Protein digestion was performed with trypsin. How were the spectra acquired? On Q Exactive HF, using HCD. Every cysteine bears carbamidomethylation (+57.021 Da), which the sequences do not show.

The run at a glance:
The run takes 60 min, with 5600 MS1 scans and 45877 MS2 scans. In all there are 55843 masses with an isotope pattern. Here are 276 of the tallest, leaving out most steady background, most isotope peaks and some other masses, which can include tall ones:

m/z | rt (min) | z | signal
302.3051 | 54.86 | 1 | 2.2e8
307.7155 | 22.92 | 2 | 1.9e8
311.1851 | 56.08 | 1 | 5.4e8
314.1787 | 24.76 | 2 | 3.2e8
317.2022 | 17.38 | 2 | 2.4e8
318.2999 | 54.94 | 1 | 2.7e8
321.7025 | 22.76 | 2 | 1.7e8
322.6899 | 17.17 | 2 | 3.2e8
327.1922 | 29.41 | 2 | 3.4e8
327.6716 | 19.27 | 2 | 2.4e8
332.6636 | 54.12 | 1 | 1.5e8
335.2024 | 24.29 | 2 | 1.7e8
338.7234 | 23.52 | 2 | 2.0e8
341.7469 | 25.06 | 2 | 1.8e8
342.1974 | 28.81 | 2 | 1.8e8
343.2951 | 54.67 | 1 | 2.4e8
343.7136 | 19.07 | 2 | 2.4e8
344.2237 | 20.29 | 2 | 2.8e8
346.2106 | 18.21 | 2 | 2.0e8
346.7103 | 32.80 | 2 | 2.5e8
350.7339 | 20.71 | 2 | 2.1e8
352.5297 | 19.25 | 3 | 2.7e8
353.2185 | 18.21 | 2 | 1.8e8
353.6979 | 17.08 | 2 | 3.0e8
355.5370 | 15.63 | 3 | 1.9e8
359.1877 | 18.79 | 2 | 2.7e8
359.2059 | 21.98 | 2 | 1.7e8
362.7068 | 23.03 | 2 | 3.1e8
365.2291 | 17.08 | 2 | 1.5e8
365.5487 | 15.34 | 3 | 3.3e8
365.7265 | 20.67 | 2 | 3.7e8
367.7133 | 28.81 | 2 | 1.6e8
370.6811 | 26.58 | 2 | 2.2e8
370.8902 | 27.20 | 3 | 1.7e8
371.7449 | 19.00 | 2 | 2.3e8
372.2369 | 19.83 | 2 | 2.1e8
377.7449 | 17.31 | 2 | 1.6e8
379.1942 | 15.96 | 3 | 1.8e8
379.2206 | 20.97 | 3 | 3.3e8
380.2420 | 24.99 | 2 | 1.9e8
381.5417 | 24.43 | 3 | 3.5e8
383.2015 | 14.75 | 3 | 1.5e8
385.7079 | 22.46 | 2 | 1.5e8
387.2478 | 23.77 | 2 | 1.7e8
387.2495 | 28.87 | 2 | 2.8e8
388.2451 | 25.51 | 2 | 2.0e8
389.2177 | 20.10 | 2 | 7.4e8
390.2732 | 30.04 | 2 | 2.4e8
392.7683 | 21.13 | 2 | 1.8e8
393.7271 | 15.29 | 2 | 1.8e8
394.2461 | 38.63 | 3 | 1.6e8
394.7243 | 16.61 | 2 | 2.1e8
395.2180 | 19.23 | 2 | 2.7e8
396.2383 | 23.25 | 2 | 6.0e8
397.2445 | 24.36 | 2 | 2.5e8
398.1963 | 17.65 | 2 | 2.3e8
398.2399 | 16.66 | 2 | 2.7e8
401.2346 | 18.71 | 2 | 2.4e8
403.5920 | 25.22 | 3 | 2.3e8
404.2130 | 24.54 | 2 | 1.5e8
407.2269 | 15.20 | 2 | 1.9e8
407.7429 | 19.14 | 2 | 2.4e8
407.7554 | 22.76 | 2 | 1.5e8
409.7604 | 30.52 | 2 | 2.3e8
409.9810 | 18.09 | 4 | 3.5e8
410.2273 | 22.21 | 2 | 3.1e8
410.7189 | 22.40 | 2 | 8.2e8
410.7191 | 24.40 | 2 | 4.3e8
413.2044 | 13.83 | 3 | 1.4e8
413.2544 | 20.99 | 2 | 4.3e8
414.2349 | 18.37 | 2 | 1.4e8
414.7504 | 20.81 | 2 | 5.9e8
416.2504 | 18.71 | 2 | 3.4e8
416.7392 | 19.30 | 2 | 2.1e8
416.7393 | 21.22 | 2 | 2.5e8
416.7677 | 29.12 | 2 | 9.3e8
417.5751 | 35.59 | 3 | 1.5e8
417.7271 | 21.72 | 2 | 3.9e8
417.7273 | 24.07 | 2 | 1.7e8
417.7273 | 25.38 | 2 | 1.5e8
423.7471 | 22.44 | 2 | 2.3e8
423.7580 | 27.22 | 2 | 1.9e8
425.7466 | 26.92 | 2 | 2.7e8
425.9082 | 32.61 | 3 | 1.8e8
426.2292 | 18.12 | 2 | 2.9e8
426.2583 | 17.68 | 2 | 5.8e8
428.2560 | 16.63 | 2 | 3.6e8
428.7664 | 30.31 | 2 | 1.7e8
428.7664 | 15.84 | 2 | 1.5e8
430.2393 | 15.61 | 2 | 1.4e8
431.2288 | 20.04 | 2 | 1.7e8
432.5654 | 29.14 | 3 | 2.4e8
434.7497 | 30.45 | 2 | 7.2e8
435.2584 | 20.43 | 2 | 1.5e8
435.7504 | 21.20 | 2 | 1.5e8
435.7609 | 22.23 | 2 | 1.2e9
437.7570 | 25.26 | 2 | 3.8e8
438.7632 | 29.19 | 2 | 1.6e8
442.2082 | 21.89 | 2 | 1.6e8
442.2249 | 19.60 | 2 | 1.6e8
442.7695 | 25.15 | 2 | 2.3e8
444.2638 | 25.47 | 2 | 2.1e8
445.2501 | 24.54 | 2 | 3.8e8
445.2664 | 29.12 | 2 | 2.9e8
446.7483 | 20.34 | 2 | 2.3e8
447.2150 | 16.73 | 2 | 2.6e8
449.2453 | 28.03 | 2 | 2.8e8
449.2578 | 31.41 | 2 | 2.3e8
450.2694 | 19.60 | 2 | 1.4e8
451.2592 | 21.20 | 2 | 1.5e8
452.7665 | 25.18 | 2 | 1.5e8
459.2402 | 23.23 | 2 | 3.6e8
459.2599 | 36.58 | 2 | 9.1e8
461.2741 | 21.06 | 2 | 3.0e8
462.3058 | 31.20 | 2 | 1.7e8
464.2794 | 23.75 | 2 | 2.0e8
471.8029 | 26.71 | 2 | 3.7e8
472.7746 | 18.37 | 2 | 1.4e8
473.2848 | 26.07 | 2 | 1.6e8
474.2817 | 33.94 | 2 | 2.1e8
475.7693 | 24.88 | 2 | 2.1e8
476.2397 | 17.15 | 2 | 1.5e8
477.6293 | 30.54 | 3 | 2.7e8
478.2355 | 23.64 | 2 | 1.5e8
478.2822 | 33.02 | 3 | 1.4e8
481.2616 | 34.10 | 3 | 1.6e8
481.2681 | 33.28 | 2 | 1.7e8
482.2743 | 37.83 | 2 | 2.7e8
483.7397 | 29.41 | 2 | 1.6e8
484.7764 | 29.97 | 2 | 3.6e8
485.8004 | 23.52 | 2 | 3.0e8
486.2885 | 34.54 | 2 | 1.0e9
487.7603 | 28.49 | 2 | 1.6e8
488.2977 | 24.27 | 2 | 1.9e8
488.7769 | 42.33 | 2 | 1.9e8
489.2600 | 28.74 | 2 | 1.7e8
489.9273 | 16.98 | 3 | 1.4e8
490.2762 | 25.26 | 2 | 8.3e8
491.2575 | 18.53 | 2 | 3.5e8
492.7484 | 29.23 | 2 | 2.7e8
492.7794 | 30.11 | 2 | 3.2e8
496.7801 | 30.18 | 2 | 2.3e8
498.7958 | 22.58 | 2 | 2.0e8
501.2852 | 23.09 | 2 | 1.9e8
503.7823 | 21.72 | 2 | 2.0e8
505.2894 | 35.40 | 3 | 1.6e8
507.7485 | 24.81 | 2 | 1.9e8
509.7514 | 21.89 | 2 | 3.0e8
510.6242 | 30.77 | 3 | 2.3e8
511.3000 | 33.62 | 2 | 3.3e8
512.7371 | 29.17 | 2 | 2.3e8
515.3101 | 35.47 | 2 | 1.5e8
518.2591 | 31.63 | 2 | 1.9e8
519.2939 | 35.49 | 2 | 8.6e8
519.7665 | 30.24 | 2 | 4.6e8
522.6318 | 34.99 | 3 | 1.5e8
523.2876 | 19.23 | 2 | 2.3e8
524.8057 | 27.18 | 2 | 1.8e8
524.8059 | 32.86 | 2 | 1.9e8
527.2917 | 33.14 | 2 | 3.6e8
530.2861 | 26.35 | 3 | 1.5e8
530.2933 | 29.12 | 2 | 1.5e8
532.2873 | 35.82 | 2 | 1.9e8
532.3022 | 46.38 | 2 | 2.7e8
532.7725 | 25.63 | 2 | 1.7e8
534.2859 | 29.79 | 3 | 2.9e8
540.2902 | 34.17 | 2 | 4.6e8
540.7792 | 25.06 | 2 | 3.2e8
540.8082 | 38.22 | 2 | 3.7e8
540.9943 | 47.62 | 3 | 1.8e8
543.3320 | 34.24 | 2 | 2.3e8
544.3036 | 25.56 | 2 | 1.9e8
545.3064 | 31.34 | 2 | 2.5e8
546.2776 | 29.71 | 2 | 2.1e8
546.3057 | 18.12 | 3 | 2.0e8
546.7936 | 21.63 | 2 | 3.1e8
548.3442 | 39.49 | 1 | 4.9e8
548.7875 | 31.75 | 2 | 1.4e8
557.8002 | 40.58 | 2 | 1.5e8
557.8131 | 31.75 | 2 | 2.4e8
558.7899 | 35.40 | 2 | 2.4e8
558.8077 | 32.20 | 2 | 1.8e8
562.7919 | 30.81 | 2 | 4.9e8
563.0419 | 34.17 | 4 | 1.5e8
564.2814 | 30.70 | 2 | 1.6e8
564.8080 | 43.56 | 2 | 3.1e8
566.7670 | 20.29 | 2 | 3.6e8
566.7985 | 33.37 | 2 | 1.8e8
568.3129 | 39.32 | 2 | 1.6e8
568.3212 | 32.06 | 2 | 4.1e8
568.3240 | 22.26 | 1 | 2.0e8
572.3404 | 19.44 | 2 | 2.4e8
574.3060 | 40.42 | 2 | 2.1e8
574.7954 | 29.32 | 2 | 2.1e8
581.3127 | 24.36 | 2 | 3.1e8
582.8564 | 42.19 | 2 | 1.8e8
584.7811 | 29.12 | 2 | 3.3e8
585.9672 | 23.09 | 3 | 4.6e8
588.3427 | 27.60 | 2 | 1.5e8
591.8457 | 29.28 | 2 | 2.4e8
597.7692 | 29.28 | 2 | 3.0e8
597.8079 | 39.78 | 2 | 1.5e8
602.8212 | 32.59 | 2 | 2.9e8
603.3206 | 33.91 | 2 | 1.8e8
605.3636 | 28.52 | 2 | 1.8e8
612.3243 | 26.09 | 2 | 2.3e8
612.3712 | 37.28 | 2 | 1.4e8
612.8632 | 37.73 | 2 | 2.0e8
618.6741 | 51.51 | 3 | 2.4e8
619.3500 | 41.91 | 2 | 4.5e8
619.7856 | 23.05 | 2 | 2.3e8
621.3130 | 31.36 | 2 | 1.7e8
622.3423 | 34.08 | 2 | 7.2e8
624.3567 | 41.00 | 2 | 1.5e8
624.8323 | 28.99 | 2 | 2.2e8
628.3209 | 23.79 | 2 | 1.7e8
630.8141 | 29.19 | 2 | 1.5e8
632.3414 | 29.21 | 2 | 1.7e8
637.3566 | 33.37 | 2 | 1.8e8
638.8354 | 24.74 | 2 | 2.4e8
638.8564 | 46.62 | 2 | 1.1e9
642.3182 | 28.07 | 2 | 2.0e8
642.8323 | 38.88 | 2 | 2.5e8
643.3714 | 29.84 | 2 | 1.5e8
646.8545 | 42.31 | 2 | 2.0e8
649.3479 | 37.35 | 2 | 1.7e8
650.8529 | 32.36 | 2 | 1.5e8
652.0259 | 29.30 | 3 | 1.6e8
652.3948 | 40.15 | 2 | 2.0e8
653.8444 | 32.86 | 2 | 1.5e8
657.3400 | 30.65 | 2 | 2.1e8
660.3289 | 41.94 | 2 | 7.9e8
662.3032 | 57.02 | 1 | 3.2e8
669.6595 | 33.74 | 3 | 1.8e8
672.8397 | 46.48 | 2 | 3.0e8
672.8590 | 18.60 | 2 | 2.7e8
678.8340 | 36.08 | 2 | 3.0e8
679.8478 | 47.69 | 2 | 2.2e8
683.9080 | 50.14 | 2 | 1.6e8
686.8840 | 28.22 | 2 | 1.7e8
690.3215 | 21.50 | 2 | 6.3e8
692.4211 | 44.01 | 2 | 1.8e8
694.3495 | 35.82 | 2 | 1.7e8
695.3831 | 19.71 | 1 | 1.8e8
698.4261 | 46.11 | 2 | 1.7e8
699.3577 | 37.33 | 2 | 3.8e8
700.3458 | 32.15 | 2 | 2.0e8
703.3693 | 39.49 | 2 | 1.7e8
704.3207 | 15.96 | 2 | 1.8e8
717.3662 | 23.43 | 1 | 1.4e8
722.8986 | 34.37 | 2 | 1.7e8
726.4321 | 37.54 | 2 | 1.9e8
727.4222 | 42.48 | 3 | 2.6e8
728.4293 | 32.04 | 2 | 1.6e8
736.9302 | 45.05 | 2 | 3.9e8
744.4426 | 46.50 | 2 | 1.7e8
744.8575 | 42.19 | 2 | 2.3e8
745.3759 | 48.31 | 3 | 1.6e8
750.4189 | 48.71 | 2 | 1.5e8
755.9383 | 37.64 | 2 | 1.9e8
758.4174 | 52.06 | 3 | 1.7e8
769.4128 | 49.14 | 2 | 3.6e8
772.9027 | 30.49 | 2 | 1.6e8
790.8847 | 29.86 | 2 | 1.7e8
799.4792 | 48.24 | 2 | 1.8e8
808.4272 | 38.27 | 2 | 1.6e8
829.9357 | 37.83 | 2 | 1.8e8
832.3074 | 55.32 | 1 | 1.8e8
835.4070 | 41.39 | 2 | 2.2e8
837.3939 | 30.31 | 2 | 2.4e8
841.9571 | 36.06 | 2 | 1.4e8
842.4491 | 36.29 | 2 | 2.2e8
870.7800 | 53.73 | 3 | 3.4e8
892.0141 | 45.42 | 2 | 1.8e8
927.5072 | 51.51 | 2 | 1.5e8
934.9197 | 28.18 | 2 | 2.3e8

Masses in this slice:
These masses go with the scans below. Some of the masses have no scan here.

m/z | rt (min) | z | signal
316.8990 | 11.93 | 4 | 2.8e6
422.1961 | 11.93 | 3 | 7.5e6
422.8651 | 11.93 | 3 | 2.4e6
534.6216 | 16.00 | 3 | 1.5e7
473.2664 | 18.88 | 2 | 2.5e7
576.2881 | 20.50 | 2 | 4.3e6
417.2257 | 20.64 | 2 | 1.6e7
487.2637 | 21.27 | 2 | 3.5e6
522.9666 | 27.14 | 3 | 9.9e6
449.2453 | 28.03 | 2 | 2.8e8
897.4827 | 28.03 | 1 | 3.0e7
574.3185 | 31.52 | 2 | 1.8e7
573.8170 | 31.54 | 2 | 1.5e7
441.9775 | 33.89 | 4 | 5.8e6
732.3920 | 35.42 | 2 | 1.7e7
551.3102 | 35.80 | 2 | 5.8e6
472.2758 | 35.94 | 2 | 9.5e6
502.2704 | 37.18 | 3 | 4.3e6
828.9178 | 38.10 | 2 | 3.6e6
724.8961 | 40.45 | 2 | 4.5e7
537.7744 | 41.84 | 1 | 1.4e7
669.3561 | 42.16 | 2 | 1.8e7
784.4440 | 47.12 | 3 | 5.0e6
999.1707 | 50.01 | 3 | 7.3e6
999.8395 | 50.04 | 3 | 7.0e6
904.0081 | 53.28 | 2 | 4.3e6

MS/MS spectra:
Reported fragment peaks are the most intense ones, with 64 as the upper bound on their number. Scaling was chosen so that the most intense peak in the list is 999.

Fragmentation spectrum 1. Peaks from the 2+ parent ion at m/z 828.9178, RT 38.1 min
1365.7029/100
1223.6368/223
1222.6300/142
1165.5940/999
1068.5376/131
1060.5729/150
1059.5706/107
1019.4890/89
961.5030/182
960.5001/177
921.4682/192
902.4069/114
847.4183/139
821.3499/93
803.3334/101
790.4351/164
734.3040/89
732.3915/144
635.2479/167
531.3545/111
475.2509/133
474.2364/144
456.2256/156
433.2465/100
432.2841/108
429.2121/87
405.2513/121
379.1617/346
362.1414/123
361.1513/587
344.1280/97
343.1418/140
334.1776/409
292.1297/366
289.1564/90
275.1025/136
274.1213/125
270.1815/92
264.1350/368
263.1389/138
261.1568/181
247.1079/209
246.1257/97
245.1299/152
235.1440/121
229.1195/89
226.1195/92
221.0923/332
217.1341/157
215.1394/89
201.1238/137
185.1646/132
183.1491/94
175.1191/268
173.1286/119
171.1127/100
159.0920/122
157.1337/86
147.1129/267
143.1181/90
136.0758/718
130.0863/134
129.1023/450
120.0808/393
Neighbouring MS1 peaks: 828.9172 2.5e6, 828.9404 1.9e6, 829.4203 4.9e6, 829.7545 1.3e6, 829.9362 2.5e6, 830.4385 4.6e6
Ion assignments: 1165.5940 y_11, 136.0758 Y immonium, 361.1513 b_3-H2O, 129.1023 y_1-H2O, 120.0808 F immonium, 264.1350 a_2, 292.1297 b_2, 379.1617 b_3, 147.1129 y_1, 921.4682 y_9, 635.2479 internal-PFMGSD, 790.4351 y_8, 217.1341 internal-PF-CO, 245.1299 internal-PF, 474.2364 b_4-H2O, 201.1238 internal-SI, 275.1025 b_2-NH3, 130.0863 y_1-NH3, 1068.5376 y_10, 274.1213 b_2-H2O, 362.1414 b_3-NH3, 173.1286 internal-SI-CO, 531.3545 y_5, 432.2841 y_4, 1365.7029 y_13
Putative peptide: QYSIPFMGSDVSVVK
Reliability: confident, 99%
Next best: none in contention

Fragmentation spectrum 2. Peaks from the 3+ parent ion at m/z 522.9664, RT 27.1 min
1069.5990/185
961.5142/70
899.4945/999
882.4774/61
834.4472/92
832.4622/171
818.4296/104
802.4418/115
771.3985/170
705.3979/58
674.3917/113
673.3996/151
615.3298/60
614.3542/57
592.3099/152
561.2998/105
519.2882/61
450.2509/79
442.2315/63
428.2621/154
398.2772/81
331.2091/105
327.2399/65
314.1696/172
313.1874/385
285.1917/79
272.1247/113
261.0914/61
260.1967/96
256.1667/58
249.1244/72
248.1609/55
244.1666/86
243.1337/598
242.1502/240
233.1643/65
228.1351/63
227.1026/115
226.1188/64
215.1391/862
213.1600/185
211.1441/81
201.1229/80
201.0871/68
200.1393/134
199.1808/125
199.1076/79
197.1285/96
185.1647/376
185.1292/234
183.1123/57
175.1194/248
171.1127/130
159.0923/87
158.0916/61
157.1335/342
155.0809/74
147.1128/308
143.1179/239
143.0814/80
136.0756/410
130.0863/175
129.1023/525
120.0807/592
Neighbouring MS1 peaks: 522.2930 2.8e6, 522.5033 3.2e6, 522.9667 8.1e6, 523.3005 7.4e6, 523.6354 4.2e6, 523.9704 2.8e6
Ion assignments: 899.4945 y_7, 215.1391 a_2, 243.1337 b_2, 129.1023 y_1-H2O, 313.1874 internal-AAIG, 147.1128 y_1, 242.1502 internal-AIG, 1069.5990 y_9, 130.0863 y_1-NH3, 314.1696 b_3, 673.3996 y_5, 200.1393 y_3-NH3(2+), 802.4418 y_6, 272.1247 internal-EAA, 450.2509 y_7(2+), 256.1667 internal-AAI
Putative peptide: LEAAIGIPEEQLRK
Reliability: confident, 98%
Next best: none in contention

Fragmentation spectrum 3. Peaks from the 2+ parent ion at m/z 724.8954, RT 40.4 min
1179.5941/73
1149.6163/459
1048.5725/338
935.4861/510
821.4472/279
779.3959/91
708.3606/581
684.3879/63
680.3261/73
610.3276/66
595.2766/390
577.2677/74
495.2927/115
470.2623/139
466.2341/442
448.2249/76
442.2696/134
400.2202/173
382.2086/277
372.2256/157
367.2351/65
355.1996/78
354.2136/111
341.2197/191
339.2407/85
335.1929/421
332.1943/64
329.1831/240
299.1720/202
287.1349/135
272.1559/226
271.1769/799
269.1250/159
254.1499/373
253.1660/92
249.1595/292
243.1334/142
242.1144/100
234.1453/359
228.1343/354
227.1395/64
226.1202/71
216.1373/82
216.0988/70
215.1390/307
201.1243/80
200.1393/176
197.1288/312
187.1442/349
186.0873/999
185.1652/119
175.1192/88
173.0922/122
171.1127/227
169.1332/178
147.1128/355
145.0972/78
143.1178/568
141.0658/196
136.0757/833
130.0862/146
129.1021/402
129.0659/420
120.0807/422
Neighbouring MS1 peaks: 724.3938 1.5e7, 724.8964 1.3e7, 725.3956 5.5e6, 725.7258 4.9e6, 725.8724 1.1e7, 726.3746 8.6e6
Ion assignments: 186.0873 b_3, 271.1769 a_4, 708.3606 y_6, 143.1178 internal-GL-CO, 935.4861 y_8, 1149.6163 y_10, 466.2341 y_4, 335.1929 y_3, 129.0659 b_2, 129.1021 y_1-H2O, 595.2766 y_5, 234.1453 y_2, 147.1128 y_1, 228.1343 internal-LN, 187.1442 internal-LT-CO, 1048.5725 y_9, 197.1288 internal-LT-H2O, 215.1390 internal-LT, 821.4472 y_7, 382.2086 b_5-H2O, 329.1831 internal-TLN, 171.1127 internal-GL, 299.1720 b_4, 341.2197 internal-LNI, 200.1393 internal-LN-CO, 400.2202 b_5, 372.2256 a_5, 130.0862 y_1-NH3, 243.1334 internal-LE, 470.2623 internal-NILE, 442.2696 internal-LTLN, 495.2927 b_6-H2O, 216.1373 y_2-H2O, 448.2249 y_4-H2O, 577.2677 y_5-H2O
Putative peptide: GAGLTLNILEMTSK picked at isotope +1
Reliability: confident, 99%
Next best: none in contention

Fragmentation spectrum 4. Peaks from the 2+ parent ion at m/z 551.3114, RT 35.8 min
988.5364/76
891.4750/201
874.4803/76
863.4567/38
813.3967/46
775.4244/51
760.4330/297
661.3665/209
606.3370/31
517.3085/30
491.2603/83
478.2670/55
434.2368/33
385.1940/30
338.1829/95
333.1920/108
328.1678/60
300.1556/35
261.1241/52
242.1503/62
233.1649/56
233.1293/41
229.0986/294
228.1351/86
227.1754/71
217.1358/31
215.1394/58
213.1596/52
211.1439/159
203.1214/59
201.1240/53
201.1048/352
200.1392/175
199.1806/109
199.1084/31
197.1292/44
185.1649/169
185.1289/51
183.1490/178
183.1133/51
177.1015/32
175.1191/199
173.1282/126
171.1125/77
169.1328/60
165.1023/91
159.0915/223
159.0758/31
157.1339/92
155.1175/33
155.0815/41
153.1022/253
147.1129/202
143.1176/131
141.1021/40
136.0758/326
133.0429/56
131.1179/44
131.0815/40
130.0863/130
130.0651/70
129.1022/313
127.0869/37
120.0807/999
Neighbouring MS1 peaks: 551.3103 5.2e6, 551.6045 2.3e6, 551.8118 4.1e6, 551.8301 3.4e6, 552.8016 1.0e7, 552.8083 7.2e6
Ion assignments: 129.1022 y_1-H2O, 760.4330 y_7, 159.0915 W immonium, 661.3665 y_6, 147.1129 y_1, 891.4750 y_8, 183.1490 a_2, 211.1439 b_2, 130.0863 y_1-NH3, 333.1920 y_2, 228.1351 internal-GLG, 491.2603 y_4, 988.5364 y_9, 328.1678 internal-PMV, 434.2368 y_3
Putative peptide: IPMVGLGTWK
Reliability: confident, 99%
Next best: none in contention

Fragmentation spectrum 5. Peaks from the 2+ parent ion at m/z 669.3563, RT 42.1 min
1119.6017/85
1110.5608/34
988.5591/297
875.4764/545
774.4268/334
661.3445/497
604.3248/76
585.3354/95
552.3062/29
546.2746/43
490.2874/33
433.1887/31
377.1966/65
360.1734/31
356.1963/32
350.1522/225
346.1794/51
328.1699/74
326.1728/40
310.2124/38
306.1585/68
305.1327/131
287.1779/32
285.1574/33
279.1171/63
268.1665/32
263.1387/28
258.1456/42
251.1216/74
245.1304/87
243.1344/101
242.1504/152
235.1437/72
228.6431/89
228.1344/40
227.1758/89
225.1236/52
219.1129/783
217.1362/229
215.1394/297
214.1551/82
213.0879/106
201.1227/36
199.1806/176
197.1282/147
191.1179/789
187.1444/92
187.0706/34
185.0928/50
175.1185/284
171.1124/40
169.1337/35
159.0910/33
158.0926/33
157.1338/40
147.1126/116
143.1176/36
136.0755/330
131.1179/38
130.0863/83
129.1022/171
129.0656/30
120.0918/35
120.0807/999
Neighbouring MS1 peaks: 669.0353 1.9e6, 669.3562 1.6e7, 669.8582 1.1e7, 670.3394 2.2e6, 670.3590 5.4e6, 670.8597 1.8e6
Ion assignments: 120.0807 F immonium, 191.1179 a_2, 219.1129 b_2, 875.4764 y_8, 661.3445 y_6, 774.4268 y_7, 215.1394 internal-LT, 988.5591 y_9, 175.1185 y_1, 217.1362 internal-ML-CO, 350.1522 b_3, 197.1282 internal-LT-H2O, 187.1444 internal-LT-CO, 245.1304 internal-ML, 1119.6017 y_10, 604.3248 y_5, 251.1216 internal-FM-CO, 328.1699 internal-MLT-H2O, 306.1585 y_2, 377.1966 y_3, 279.1171 internal-FM, 346.1794 internal-MLT, 546.2746 b_5-H2O, 171.1124 internal-IG, 228.1344 internal-NL, 143.1176 internal-IG-CO, 285.1574 internal-IGN, 158.0926 y_1-NH3, 360.1734 y_3-NH3
Putative peptide: AFMLTIGNLAMR
Reliability: confident, 99%
Next best: none in contention

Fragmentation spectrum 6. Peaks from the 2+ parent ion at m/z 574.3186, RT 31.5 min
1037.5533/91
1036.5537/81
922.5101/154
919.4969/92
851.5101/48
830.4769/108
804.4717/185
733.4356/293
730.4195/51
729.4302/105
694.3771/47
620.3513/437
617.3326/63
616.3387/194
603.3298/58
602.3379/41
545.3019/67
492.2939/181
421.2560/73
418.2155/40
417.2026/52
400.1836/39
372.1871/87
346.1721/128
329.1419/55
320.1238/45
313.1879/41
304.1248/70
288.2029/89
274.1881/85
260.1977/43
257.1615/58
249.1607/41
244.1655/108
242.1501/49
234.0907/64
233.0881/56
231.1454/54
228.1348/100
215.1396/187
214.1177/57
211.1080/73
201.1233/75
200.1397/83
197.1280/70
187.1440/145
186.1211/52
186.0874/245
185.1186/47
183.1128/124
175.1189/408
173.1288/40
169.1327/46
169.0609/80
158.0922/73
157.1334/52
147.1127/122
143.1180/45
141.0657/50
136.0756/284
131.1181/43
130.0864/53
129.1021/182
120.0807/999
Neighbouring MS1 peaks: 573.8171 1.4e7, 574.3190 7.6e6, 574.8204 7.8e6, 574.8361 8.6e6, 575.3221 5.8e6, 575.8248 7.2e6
Ion assignments: 120.0807 F immonium, 620.3513 y_5, 175.1189 y_1, 733.4356 y_6, 804.4717 y_7, 492.2939 y_4, 228.1348 b_2, 919.4969 y_8, 274.1881 y_2, 200.1397 a_2, 211.1080 b_2-NH3, 158.0922 y_1-NH3, 421.2560 y_3, 603.3298 y_5-NH3, 257.1615 y_2-NH3, 242.1501 internal-IQ, 313.1879 internal-AIQ
Putative peptide: LNDAIQAFVR picked at isotope +1
Reliability: confident, 99%
Next best: none in contention

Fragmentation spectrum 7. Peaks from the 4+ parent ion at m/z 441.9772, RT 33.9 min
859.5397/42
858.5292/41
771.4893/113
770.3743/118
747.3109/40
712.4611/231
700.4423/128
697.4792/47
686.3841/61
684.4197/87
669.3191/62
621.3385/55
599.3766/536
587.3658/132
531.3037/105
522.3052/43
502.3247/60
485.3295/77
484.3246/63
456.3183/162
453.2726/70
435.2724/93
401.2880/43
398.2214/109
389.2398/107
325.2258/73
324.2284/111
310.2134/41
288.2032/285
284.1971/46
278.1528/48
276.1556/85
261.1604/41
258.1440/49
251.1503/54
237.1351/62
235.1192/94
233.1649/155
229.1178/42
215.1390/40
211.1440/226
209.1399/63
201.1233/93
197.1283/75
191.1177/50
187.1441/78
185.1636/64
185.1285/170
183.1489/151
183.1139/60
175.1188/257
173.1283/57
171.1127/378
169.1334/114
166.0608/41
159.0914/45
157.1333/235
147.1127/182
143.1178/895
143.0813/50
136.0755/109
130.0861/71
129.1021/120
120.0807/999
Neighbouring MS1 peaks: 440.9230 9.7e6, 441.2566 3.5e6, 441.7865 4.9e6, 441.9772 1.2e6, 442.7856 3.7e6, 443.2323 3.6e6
Ion assignments: 120.0807 F immonium, 288.2032 y_2, 175.1188 y_1, 233.1649 a_2, 398.2214 b_3, 136.0755 Y immonium, 435.2724 y_3, 522.3052 y_4, 261.1604 b_2, 747.3109 internal-PYHSFD
Putative peptide: FIHVPYHSFDSFIR
Reliability: probable, 90%
Next best: none in contention

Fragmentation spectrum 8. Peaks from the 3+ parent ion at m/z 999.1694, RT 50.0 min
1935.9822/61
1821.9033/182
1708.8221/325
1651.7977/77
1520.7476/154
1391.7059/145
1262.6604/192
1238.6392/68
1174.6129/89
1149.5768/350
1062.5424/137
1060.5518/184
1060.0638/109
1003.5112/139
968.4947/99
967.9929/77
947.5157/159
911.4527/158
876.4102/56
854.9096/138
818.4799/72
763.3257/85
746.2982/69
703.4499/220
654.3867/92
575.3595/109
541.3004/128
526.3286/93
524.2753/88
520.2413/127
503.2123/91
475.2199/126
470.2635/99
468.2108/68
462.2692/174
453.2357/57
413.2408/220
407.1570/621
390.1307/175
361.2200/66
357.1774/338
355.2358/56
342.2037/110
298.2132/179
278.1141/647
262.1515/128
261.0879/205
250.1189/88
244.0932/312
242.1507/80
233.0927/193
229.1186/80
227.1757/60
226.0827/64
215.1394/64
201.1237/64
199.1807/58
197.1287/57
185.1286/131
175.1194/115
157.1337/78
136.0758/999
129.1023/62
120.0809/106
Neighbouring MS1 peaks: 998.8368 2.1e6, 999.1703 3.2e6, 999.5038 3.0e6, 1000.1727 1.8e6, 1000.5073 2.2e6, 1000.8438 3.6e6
Ion assignments: 136.0758 Y immonium, 278.1141 b_2, 407.1570 b_3, 1149.5768 y_10, 357.1774 internal-NEL, 1708.8221 y_15, 244.0932 internal-NE, 703.4499 y_6, 413.2408 internal-DIIA, 261.0879 b_2-NH3, 1262.6604 y_11, 1821.9033 y_16, 298.2132 internal-IIA, 390.1307 b_3-NH3, 462.2692 y_4, 947.5157 y_8, 911.4527 y_16(2+), 1520.7476 y_13, 1391.7059 y_12, 1003.5112 y_18(2+), 854.9096 y_15(2+), 1062.5424 y_9, 185.1286 internal-IA, 262.1515 y_2, 520.2413 b_4, 175.1194 y_1, 342.2037 internal-DII, 1060.0638 y_19(2+), 575.3595 y_5, 470.2635 internal-LQDI, 968.4947 y_17(2+)+i, 503.2123 b_4-NH3, 250.1189 a_2, 763.3257 b_6, 229.1186 internal-DI, 242.1507 internal-LQ, 157.1337 internal-IA-CO, 1651.7977 y_14, 967.9929 y_17(2+), 818.4799 y_7, 746.2982 b_6-NH3, 361.2200 y_3, 201.1237 internal-LS, 215.1394 internal-LT, 226.0827 internal-NE-H2O, 227.1757 internal-II, 199.1807 internal-II-CO, 197.1287 internal-LT-H2O, 355.2358 internal-AILG, 876.4102 b_7
Putative peptide: YNELQDIIAILGMEELSDEDKLTVSR picked at isotope +1
Reliability: confident, 99%
Next best: none in contention

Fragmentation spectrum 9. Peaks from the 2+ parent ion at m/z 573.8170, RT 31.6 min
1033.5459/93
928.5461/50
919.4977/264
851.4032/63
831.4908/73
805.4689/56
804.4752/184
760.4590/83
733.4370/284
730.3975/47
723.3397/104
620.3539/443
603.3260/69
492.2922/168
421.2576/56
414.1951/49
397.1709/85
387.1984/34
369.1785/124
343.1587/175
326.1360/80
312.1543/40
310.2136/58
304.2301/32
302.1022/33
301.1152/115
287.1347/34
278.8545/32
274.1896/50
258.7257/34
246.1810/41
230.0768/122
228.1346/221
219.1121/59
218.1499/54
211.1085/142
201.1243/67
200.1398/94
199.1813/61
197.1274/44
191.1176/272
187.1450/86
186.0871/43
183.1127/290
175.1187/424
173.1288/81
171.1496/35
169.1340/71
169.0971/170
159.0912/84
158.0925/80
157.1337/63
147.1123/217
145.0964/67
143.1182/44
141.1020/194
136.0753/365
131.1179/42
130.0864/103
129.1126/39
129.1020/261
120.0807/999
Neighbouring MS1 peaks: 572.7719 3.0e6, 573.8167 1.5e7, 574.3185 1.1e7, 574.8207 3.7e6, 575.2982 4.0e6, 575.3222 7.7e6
Ion assignments: 120.0807 F immonium, 620.3539 y_5, 175.1187 y_1, 733.4370 y_6, 191.1176 internal-AF-CO, 919.4977 y_8, 228.1346 b_2, 804.4752 y_7, 343.1587 b_3, 492.2922 y_4, 211.1085 b_2-NH3, 230.0768 internal-ND, 301.1152 internal-NDA, 200.1398 a_2, 1033.5459 y_9, 397.1709 b_4-NH3, 326.1360 b_3-NH3, 158.0925 y_1-NH3, 603.3260 y_5-NH3, 219.1121 internal-AF, 421.2576 y_3, 274.1896 y_2, 414.1951 b_4, 129.1126 R immonium
Putative peptide: LNDAIQAFVR
Reliability: confident, 99%
Next best: none in contention

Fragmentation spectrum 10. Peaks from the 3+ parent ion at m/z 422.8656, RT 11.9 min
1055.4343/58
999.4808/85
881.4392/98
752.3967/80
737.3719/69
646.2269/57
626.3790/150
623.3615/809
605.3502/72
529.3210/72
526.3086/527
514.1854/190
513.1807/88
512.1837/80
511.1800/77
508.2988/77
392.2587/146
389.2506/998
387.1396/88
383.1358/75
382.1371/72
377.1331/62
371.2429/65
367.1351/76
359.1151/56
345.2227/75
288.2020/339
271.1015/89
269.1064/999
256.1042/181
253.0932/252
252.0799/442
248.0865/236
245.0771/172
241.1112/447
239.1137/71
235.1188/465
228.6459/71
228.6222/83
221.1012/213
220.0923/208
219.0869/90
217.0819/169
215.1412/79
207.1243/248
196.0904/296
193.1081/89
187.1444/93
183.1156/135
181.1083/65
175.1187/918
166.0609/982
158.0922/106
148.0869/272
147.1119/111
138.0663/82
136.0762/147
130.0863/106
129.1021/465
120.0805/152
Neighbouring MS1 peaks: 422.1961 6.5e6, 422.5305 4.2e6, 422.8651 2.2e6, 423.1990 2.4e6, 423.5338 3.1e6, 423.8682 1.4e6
Ion assignments: 269.1064 b_2, 389.2506 y_3, 175.1187 y_1, 623.3615 y_5, 526.3086 y_4, 235.1188 internal-PH, 241.1112 a_2, 288.2020 y_2, 253.0932 internal-HD, 207.1243 internal-PH-CO, 248.0865 b_4-H2O(2+), 221.1012 internal-HT-H2O, 514.1854 b_4+i, 245.0771 internal-DE, 217.0819 internal-DE-CO, 158.0922 y_1-NH3, 881.4392 y_7, 513.1807 b_4, 512.1837 internal-HDEE+i, 752.3967 y_6, 508.2988 y_4-H2O, 511.1800 internal-HDEE, 605.3502 y_5-H2O, 382.1371 internal-HDE, 239.1137 internal-HT, 371.2429 y_3-H2O
Putative peptide: MHDEEPHTIR picked at isotope +2
Reliability: confident, 99%
Next best: none in contention

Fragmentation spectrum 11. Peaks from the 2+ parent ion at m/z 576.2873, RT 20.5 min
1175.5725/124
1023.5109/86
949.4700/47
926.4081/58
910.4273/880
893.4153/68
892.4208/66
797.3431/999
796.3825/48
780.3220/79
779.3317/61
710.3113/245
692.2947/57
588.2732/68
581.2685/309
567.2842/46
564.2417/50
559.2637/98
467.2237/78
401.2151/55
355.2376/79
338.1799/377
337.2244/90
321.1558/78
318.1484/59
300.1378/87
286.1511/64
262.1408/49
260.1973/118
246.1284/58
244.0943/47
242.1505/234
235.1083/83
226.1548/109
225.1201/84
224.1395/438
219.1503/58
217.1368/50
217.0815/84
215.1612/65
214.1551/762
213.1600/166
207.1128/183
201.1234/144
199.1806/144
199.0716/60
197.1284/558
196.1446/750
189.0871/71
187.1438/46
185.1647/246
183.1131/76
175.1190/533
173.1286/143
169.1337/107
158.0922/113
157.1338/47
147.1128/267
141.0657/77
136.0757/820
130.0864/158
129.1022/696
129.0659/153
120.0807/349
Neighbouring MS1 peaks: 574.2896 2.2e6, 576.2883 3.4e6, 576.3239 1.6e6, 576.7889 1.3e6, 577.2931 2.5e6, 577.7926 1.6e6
Ion assignments: 797.3431 y_6, 910.4273 y_7, 136.0757 Y immonium, 214.1551 a_2, 175.1190 y_1, 224.1395 b_2-H2O, 338.1799 y_2, 581.2685 y_4, 710.3113 y_5, 242.1505 b_2, 201.1234 internal-LS, 173.1286 internal-LS-CO, 158.0922 y_1-NH3, 337.2244 b_3-H2O, 1023.5109 y_8, 217.0815 internal-SE, 355.2376 b_3, 780.3220 y_6-NH3, 467.2237 y_3, 321.1558 y_2-NH3, 183.1131 internal-LS-H2O, 189.0871 internal-SE-CO, 892.4208 y_7-H2O, 779.3317 y_6-H2O, 199.0716 internal-SE-H2O, 692.2947 y_5-H2O, 564.2417 y_4-NH3, 796.3825 b_7-H2O, 244.0943 internal-EN, 567.2842 precursor-H2O(2+)
Putative peptide: QLLSENEYR
Reliability: confident, 99%
Next best: none in contention

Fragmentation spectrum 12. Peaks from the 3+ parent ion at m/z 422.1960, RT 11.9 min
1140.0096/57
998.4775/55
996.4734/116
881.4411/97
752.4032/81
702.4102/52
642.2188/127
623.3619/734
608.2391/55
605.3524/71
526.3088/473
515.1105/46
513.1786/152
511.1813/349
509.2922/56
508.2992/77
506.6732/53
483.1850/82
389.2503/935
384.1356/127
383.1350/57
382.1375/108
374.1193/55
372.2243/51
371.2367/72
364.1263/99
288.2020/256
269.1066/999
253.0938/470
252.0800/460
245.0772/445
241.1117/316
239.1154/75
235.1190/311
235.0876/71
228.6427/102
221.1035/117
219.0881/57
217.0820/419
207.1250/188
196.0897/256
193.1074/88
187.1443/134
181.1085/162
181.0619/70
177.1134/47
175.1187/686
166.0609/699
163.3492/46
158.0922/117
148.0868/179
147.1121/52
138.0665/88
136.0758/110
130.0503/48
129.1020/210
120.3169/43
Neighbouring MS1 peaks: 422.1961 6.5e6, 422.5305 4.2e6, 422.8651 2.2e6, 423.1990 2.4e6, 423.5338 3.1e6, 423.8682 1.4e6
Ion assignments: 269.1066 b_2, 389.2503 y_3, 623.3619 y_5, 175.1187 y_1, 526.3088 y_4, 253.0938 internal-HD, 245.0772 internal-DE, 217.0820 internal-DE-CO, 511.1813 internal-HDEE, 241.1117 a_2, 235.1190 internal-PH, 288.2020 y_2, 207.1250 internal-PH-CO, 513.1786 b_4, 642.2188 b_5, 384.1356 b_3, 158.0922 y_1-NH3, 221.1035 internal-HT-H2O, 996.4734 y_8, 382.1375 internal-HDE, 364.1263 internal-HDE-H2O, 881.4411 y_7, 752.4032 y_6, 508.2992 y_4-H2O, 239.1154 internal-HT, 371.2367 y_3-H2O, 605.3524 y_5-H2O, 374.1193 internal-DEE, 372.2243 y_3-NH3
Putative peptide: MHDEEPHTIR
Reliability: confident, 99%
Next best: none in contention

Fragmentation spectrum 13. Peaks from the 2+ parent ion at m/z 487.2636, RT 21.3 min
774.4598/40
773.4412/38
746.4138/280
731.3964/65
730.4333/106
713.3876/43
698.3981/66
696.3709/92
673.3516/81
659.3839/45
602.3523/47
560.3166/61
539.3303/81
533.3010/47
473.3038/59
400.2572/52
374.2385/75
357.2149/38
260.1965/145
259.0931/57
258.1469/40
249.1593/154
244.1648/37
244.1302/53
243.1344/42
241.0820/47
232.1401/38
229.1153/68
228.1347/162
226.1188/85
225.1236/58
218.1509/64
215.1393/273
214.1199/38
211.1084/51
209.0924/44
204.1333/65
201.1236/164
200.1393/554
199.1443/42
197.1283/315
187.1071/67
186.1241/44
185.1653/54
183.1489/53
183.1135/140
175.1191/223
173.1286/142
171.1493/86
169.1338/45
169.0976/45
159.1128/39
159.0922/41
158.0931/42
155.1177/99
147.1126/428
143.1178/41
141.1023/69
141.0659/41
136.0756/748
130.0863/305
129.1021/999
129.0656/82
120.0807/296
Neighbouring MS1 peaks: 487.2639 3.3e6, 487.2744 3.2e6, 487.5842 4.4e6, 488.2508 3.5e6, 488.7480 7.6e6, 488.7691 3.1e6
Ion assignments: 129.1021 y_1-H2O, 147.1126 y_1, 130.0863 y_1-NH3, 215.1393 a_2, 260.1965 y_2, 374.2385 y_3, 731.3964 y_6, 473.3038 y_4, 225.1236 b_2-H2O, 602.3523 y_5, 713.3876 y_6-H2O, 243.1344 b_2, 357.2149 y_3-NH3
Putative peptide: ELEEVNLK
Reliability: probable, 90%
Next best: none in contention

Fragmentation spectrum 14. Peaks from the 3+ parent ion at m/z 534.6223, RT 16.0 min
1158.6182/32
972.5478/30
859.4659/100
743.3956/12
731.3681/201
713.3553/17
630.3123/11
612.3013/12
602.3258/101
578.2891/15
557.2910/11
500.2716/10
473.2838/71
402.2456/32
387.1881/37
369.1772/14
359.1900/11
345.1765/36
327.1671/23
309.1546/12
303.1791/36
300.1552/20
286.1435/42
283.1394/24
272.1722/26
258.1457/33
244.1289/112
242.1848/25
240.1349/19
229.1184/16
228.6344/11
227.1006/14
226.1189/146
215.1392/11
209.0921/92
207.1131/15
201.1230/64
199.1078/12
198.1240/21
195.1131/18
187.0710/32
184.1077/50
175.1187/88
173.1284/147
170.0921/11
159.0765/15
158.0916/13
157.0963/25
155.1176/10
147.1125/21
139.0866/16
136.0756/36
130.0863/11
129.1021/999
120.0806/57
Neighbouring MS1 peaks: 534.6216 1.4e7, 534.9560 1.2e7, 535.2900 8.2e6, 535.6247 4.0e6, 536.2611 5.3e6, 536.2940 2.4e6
Ion assignments: 731.3681 y_6, 226.1189 b_2-H2O, 244.1289 b_2, 602.3258 y_5, 859.4659 y_7, 175.1187 y_1, 473.2838 y_4, 387.1881 internal-KEE, 345.1765 b_3, 303.1791 y_2, 258.1457 internal-TVG, 1158.6182 y_10, 402.2456 y_3, 972.5478 y_8, 327.1671 b_3-H2O, 300.1552 internal-GEI, 240.1349 internal-TVG-H2O, 713.3553 y_6-H2O, 227.1006 b_2-NH3, 369.1772 internal-KEE-H2O, 158.0916 y_1-NH3, 612.3013 b_6-H2O, 743.3956 b_7, 630.3123 b_6, 228.6344 y_4-NH3(2+), 500.2716 internal-EIKE
Putative peptide: DKTVGEIKEEAVQR
Reliability: confident, 99%
Next best: none in contention

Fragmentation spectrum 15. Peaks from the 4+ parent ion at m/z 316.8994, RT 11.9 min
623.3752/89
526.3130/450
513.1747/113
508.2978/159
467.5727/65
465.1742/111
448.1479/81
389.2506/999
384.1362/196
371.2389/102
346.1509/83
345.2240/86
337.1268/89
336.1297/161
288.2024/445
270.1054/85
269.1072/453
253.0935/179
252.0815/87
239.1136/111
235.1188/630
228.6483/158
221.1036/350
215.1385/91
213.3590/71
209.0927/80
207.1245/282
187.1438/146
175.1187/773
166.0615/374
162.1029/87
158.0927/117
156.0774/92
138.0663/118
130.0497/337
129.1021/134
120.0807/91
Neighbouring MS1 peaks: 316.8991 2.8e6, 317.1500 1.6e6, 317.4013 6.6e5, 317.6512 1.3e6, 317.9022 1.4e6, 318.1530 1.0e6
The same neutral mass as scan 12, in a different charge state and at about the same time. Shared peaks include scan 12's b_2, b_3, b_4, y_1, y_2, y_3 and y_4.
Ion assignments: 389.2506 y_3, 175.1187 y_1, 235.1188 internal-PH, 269.1072 b_2, 526.3130 y_4, 288.2024 y_2, 221.1036 internal-HT-H2O, 207.1245 internal-PH-CO, 384.1362 b_3, 253.0935 internal-HD, 508.2978 y_4-H2O, 187.1438 internal-TI-CO, 158.0927 y_1-NH3, 513.1747 b_4, 239.1136 internal-HT, 371.2389 y_3-H2O, 215.1385 internal-TI
Putative peptide: MHDEEPHTIR
Reliability: confident, 99%
Next best: none in contention

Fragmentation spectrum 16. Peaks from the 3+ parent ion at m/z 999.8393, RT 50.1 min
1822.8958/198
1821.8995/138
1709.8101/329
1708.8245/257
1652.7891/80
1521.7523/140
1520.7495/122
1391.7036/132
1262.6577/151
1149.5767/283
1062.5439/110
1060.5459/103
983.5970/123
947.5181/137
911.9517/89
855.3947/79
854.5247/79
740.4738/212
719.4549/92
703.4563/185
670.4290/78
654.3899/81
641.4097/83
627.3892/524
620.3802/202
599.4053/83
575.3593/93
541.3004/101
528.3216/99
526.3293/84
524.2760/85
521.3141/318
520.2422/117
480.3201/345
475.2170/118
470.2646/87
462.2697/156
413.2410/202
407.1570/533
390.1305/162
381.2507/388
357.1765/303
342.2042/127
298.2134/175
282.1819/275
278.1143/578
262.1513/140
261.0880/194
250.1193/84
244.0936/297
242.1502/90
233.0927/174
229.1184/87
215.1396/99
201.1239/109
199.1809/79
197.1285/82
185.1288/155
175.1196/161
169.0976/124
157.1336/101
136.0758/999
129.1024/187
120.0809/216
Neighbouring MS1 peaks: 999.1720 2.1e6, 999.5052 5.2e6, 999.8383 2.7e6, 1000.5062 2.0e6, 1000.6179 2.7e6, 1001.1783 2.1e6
Ion assignments: 136.0758 Y immonium, 278.1143 b_2, 407.1570 b_3, 357.1765 internal-NEL, 244.0936 internal-NE, 1149.5767 y_10, 1708.8245 y_15, 413.2410 internal-DIIA, 1822.8958 y_16+i, 261.0880 b_2-NH3, 703.4563 y_6, 298.2134 internal-IIA, 390.1305 b_3-NH3, 175.1196 y_1, 462.2697 y_4, 185.1288 internal-IA, 1262.6577 y_11, 1521.7523 y_13+i, 262.1513 y_2, 1821.8995 y_16, 947.5181 y_8, 1391.7036 y_12, 342.2042 internal-DII, 1520.7495 y_13, 520.2422 b_4, 1062.5439 y_9, 201.1239 internal-LS, 1060.5459 b_9, 157.1336 internal-IA-CO, 215.1396 internal-LT, 575.3593 y_5, 242.1502 internal-LQ, 229.1184 internal-DI, 470.2646 internal-LQDI, 250.1193 a_2, 197.1285 internal-LT-H2O
Putative peptide: YNELQDIIAILGMEELSDEDKLTVSR picked at isotope +3
Reliability: confident, 99%
Next best: none in contention

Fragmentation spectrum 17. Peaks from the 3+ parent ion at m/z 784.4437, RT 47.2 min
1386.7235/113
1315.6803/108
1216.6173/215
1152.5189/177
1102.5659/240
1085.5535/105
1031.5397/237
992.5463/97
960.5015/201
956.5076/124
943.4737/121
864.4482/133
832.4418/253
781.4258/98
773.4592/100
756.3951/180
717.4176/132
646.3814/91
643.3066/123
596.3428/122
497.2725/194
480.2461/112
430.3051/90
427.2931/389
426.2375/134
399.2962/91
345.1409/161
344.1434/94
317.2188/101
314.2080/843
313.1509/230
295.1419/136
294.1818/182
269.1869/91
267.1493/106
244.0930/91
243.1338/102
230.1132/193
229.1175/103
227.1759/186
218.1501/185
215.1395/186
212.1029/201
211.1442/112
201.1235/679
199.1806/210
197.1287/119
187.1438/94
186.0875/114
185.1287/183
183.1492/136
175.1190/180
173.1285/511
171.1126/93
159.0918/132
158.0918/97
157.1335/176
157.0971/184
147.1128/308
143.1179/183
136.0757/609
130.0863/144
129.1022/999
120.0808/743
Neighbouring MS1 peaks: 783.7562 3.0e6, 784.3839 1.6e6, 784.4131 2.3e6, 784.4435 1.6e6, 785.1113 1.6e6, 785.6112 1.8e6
Ion assignments: 129.1022 y_1-H2O, 314.2080 b_3, 201.1235 b_2, 173.1285 a_2, 427.2931 b_4, 147.1128 y_1, 832.4418 y_8, 1102.5659 y_11, 1031.5397 y_10, 313.1509 internal-PNT, 1216.6173 y_12, 960.5015 y_9, 497.2725 internal-PNTLA, 218.1501 y_2, 130.0863 y_1-NH3, 295.1419 internal-PNT-H2O, 426.2375 internal-IPNT, 717.4176 y_7, 596.3428 internal-PNTLAV, 943.4737 y_9-NH3, 1386.7235 y_14, 1315.6803 y_13, 1085.5535 y_11-NH3, 317.2188 y_3, 646.3814 y_6, 399.2962 a_4, 430.3051 y_4
Putative peptide: SLLIIPNTLAVNAAQDATDLVAK
Reliability: confident, 99%
Next best: none in contention

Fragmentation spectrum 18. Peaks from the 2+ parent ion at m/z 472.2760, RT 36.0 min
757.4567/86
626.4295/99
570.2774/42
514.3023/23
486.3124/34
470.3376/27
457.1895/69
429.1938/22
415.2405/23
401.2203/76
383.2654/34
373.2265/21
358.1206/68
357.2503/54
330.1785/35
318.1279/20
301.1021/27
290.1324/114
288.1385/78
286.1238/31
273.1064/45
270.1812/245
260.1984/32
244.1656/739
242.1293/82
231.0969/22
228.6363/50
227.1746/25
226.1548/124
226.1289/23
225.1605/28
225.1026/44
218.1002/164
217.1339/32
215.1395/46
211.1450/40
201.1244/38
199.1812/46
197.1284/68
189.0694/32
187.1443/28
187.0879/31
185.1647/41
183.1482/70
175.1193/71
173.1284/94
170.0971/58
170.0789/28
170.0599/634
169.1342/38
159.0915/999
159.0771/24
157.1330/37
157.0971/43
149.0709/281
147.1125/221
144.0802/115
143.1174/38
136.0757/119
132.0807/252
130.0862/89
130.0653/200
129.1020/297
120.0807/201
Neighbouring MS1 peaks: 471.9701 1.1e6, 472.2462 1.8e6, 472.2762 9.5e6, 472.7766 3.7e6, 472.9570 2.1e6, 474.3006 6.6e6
Ion assignments: 159.0915 W immonium, 244.1656 y_2, 129.1020 y_1-H2O, 270.1812 internal-GVL, 147.1125 y_1, 226.1548 y_2-H2O, 290.1324 a_2, 626.4295 y_6, 130.0862 y_1-NH3, 757.4567 y_7, 288.1385 internal-MGV, 401.2203 internal-MGVL, 357.2503 y_3, 383.2654 internal-GVLL, 470.3376 y_4, 318.1279 b_2
Putative peptide: WMGVLLPK
Reliability: confident, 99%
Next best: none in contention

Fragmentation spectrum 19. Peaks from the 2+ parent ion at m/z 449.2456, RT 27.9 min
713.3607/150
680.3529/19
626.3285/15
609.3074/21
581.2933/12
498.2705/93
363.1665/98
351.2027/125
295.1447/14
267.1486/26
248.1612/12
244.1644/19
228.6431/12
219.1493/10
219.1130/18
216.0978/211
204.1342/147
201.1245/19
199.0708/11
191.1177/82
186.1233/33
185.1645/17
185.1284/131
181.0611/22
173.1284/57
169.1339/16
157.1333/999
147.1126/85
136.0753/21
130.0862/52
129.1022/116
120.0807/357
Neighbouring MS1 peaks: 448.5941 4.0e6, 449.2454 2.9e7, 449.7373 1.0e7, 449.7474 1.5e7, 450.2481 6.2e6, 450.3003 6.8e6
Ion assignments: 157.1333 a_2, 120.0807 F immonium, 216.0978 internal-SQ, 713.3607 y_6, 204.1342 y_2, 185.1284 b_2, 351.2027 y_3, 129.1022 y_1-H2O, 363.1665 internal-SQF, 498.2705 y_4, 147.1126 y_1, 173.1284 internal-IS-CO, 130.0862 y_1-NH3, 186.1233 y_2-H2O, 267.1486 internal-FF-CO, 609.3074 y_5-NH3, 244.1644 a_3, 201.1245 internal-IS, 626.3285 y_5, 295.1447 internal-FF
Putative peptide: AISQFFGK
Reliability: confident, 99%
Next best: none in contention

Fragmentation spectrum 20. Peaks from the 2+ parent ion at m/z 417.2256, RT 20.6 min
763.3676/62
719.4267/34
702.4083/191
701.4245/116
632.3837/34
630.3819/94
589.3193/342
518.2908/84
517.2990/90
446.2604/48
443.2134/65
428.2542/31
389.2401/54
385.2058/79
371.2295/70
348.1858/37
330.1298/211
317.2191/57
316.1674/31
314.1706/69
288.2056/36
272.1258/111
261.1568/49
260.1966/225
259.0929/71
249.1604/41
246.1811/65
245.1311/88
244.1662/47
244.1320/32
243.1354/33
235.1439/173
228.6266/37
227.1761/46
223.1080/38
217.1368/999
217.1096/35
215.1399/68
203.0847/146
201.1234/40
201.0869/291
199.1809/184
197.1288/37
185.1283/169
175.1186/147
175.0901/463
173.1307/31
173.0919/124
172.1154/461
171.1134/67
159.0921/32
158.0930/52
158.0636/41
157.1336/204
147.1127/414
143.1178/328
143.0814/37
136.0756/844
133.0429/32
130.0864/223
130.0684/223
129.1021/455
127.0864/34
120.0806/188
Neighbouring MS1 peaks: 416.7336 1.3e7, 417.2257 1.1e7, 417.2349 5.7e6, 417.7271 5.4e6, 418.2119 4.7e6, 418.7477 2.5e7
Ion assignments: 217.1368 a_2, 129.1021 y_1-H2O, 147.1127 y_1, 589.3193 y_5, 260.1966 y_2, 130.0864 y_1-NH3, 330.1298 internal-AEE, 702.4083 y_6, 245.1311 b_2, 371.2295 y_3-H2O, 314.1706 internal-LAE, 443.2134 internal-LAEE, 389.2401 y_3, 316.1674 b_3
Putative peptide: MLAEELK
Reliability: confident, 99%
Next best: none in contention
Probable co-eluting peptide: MALAEAVK (2+, m/z 416.73): 203.0847 b_2, 246.1811 y_2, 317.2191 y_3, 446.2604 y_4, 517.2990 y_5, 630.3819 y_6

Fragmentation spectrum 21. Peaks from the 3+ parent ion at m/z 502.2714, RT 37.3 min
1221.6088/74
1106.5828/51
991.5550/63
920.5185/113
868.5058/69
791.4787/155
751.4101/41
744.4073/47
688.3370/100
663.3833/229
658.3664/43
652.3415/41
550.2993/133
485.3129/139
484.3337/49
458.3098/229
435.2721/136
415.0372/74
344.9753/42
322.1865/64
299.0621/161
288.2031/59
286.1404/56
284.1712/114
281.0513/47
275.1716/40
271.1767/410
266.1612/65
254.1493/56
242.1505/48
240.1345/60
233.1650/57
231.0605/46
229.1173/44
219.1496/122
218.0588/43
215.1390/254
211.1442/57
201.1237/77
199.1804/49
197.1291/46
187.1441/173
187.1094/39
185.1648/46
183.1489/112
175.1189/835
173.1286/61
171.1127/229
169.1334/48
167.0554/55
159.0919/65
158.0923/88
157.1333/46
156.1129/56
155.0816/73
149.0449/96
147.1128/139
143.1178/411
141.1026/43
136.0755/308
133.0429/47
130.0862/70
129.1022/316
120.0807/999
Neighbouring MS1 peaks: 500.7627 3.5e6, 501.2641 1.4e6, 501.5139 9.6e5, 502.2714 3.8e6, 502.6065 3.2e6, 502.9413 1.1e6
Ion assignments: 120.0807 F immonium, 175.1189 y_1, 143.1178 a_2, 171.1127 b_2, 663.3833 y_5, 791.4787 y_6, 435.2721 y_3, 550.2993 y_4, 920.5185 y_7, 158.0923 y_1-NH3, 201.1237 internal-LD-CO, 1221.6088 y_10, 322.1865 y_2, 991.5550 y_8, 286.1404 internal-GLD, 1106.5828 y_9, 231.0605 internal-DD, 229.1173 internal-LD
Putative peptide: IGLDDAEKLDLFR
Reliability: confident, 99%
Next best: none in contention

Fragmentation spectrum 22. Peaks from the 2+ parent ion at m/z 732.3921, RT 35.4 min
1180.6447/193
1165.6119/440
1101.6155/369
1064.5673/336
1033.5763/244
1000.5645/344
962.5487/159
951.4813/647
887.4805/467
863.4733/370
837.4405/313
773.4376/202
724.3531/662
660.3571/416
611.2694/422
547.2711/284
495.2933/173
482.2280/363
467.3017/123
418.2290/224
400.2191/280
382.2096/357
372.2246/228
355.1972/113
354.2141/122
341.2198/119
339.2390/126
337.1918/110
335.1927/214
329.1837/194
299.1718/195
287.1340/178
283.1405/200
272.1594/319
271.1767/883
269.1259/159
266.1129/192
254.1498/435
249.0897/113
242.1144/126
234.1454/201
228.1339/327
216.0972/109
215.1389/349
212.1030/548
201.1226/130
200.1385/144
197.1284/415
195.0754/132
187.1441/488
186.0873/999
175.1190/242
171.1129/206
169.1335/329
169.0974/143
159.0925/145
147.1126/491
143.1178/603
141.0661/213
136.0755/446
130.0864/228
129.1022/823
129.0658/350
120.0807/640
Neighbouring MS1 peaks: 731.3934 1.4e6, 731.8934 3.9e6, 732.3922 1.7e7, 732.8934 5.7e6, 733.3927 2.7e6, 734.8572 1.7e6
Ion assignments: 186.0873 b_3, 271.1767 a_4, 129.1022 y_1-H2O, 724.3531 y_6, 951.4813 y_8, 147.1126 y_1, 887.4805 y_8-CH4SO, 1165.6119 y_10, 254.1498 internal-GLT-H2O, 611.2694 y_5, 660.3571 y_6-CH4SO, 1101.6155 y_10-CH4SO, 482.2280 y_4, 382.2096 b_5-H2O, 129.0658 b_2, 1000.5645 y_9-CH4SO, 1064.5673 y_9, 272.1594 internal-GLT, 837.4405 y_7, 547.2711 y_5-CH4SO, 400.2191 b_5, 372.2246 a_5, 130.0864 y_1-NH3, 418.2290 y_4-CH4SO, 335.1927 y_3, 773.4376 y_7-CH4SO, 234.1454 y_2, 299.1718 b_4, 329.1837 internal-TLN, 495.2933 b_6-H2O, 341.2198 internal-LNI
Putative peptide: GAGLTLNILEM(ox)TSK
Reliability: confident, 99%
Next best: none in contention

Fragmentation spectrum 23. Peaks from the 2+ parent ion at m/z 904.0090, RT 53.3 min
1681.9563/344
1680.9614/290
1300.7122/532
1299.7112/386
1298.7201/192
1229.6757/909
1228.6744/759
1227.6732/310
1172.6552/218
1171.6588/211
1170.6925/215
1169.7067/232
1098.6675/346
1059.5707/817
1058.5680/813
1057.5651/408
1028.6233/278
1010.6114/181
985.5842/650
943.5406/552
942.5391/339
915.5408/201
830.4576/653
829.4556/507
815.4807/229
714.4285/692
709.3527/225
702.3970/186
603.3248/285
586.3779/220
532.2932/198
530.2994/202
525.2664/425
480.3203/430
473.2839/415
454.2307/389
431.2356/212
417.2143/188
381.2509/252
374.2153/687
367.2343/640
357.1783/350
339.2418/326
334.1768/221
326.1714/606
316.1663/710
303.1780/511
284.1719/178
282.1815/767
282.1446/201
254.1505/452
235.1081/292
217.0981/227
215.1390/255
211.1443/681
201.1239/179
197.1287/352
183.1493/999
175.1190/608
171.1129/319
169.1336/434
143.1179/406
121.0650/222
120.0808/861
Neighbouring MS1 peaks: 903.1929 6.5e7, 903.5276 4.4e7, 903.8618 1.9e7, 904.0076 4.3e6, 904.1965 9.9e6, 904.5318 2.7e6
Ion assignments: 120.0808 F immonium, 985.5842 y_9, 254.1505 a_3, 1098.6675 y_10, 603.3248 y_5, 1169.7067 y_11, 815.4807 y_7, 709.3527 b_7, 431.2356 y_3, 282.1446 b_3, 532.2932 y_4, 702.3970 y_6, 284.1719 y_2
Putative peptide: (ac)-AAPLDQAIGLLVATFHK
Reliability: confident, 99%
Next best: none in contention
Probable co-eluting peptide: FSVLTPVGLLPIAVAGIDIDQLVAGAR (3+, m/z 902.52): 175.1190 y_1, 235.1081 b_2, 303.1780 y_3, 334.1768 b_3, 374.2153 y_4, 473.2839 y_5, 714.4285 y_7, 829.4556 y_8, 942.5391 y_9, 1057.5651 y_10, 1227.6732 y_12

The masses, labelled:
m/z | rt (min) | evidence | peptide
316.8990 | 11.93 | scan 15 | MHDEEPHTIR
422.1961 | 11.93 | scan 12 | MHDEEPHTIR
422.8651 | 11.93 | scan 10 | MHDEEPHTIR picked at isotope +2
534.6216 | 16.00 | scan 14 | DKTVGEIKEEAVQR
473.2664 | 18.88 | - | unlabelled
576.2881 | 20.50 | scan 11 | QLLSENEYR
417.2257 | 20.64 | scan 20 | MLAEELK
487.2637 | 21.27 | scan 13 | ELEEVNLK
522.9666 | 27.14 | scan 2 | LEAAIGIPEEQLRK
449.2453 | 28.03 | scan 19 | AISQFFGK
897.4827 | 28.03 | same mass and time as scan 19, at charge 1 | AISQFFGK
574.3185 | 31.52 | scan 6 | LNDAIQAFVR picked at isotope +1
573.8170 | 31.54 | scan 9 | LNDAIQAFVR
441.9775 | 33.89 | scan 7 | FIHVPYHSFDSFIR
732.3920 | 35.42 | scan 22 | GAGLTLNILEM(ox)TSK
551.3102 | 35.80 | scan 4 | IPMVGLGTWK
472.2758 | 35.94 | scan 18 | WMGVLLPK
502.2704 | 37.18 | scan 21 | IGLDDAEKLDLFR
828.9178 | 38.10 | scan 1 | QYSIPFMGSDVSVVK
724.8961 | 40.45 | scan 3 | GAGLTLNILEMTSK picked at isotope +1
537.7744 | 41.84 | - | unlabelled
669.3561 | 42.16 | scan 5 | AFMLTIGNLAMR
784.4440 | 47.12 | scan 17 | SLLIIPNTLAVNAAQDATDLVAK
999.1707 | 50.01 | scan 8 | YNELQDIIAILGMEELSDEDKLTVSR picked at isotope +1
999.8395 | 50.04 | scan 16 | YNELQDIIAILGMEELSDEDKLTVSR picked at isotope +3
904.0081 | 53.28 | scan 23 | (ac)-AAPLDQAIGLLVATFHK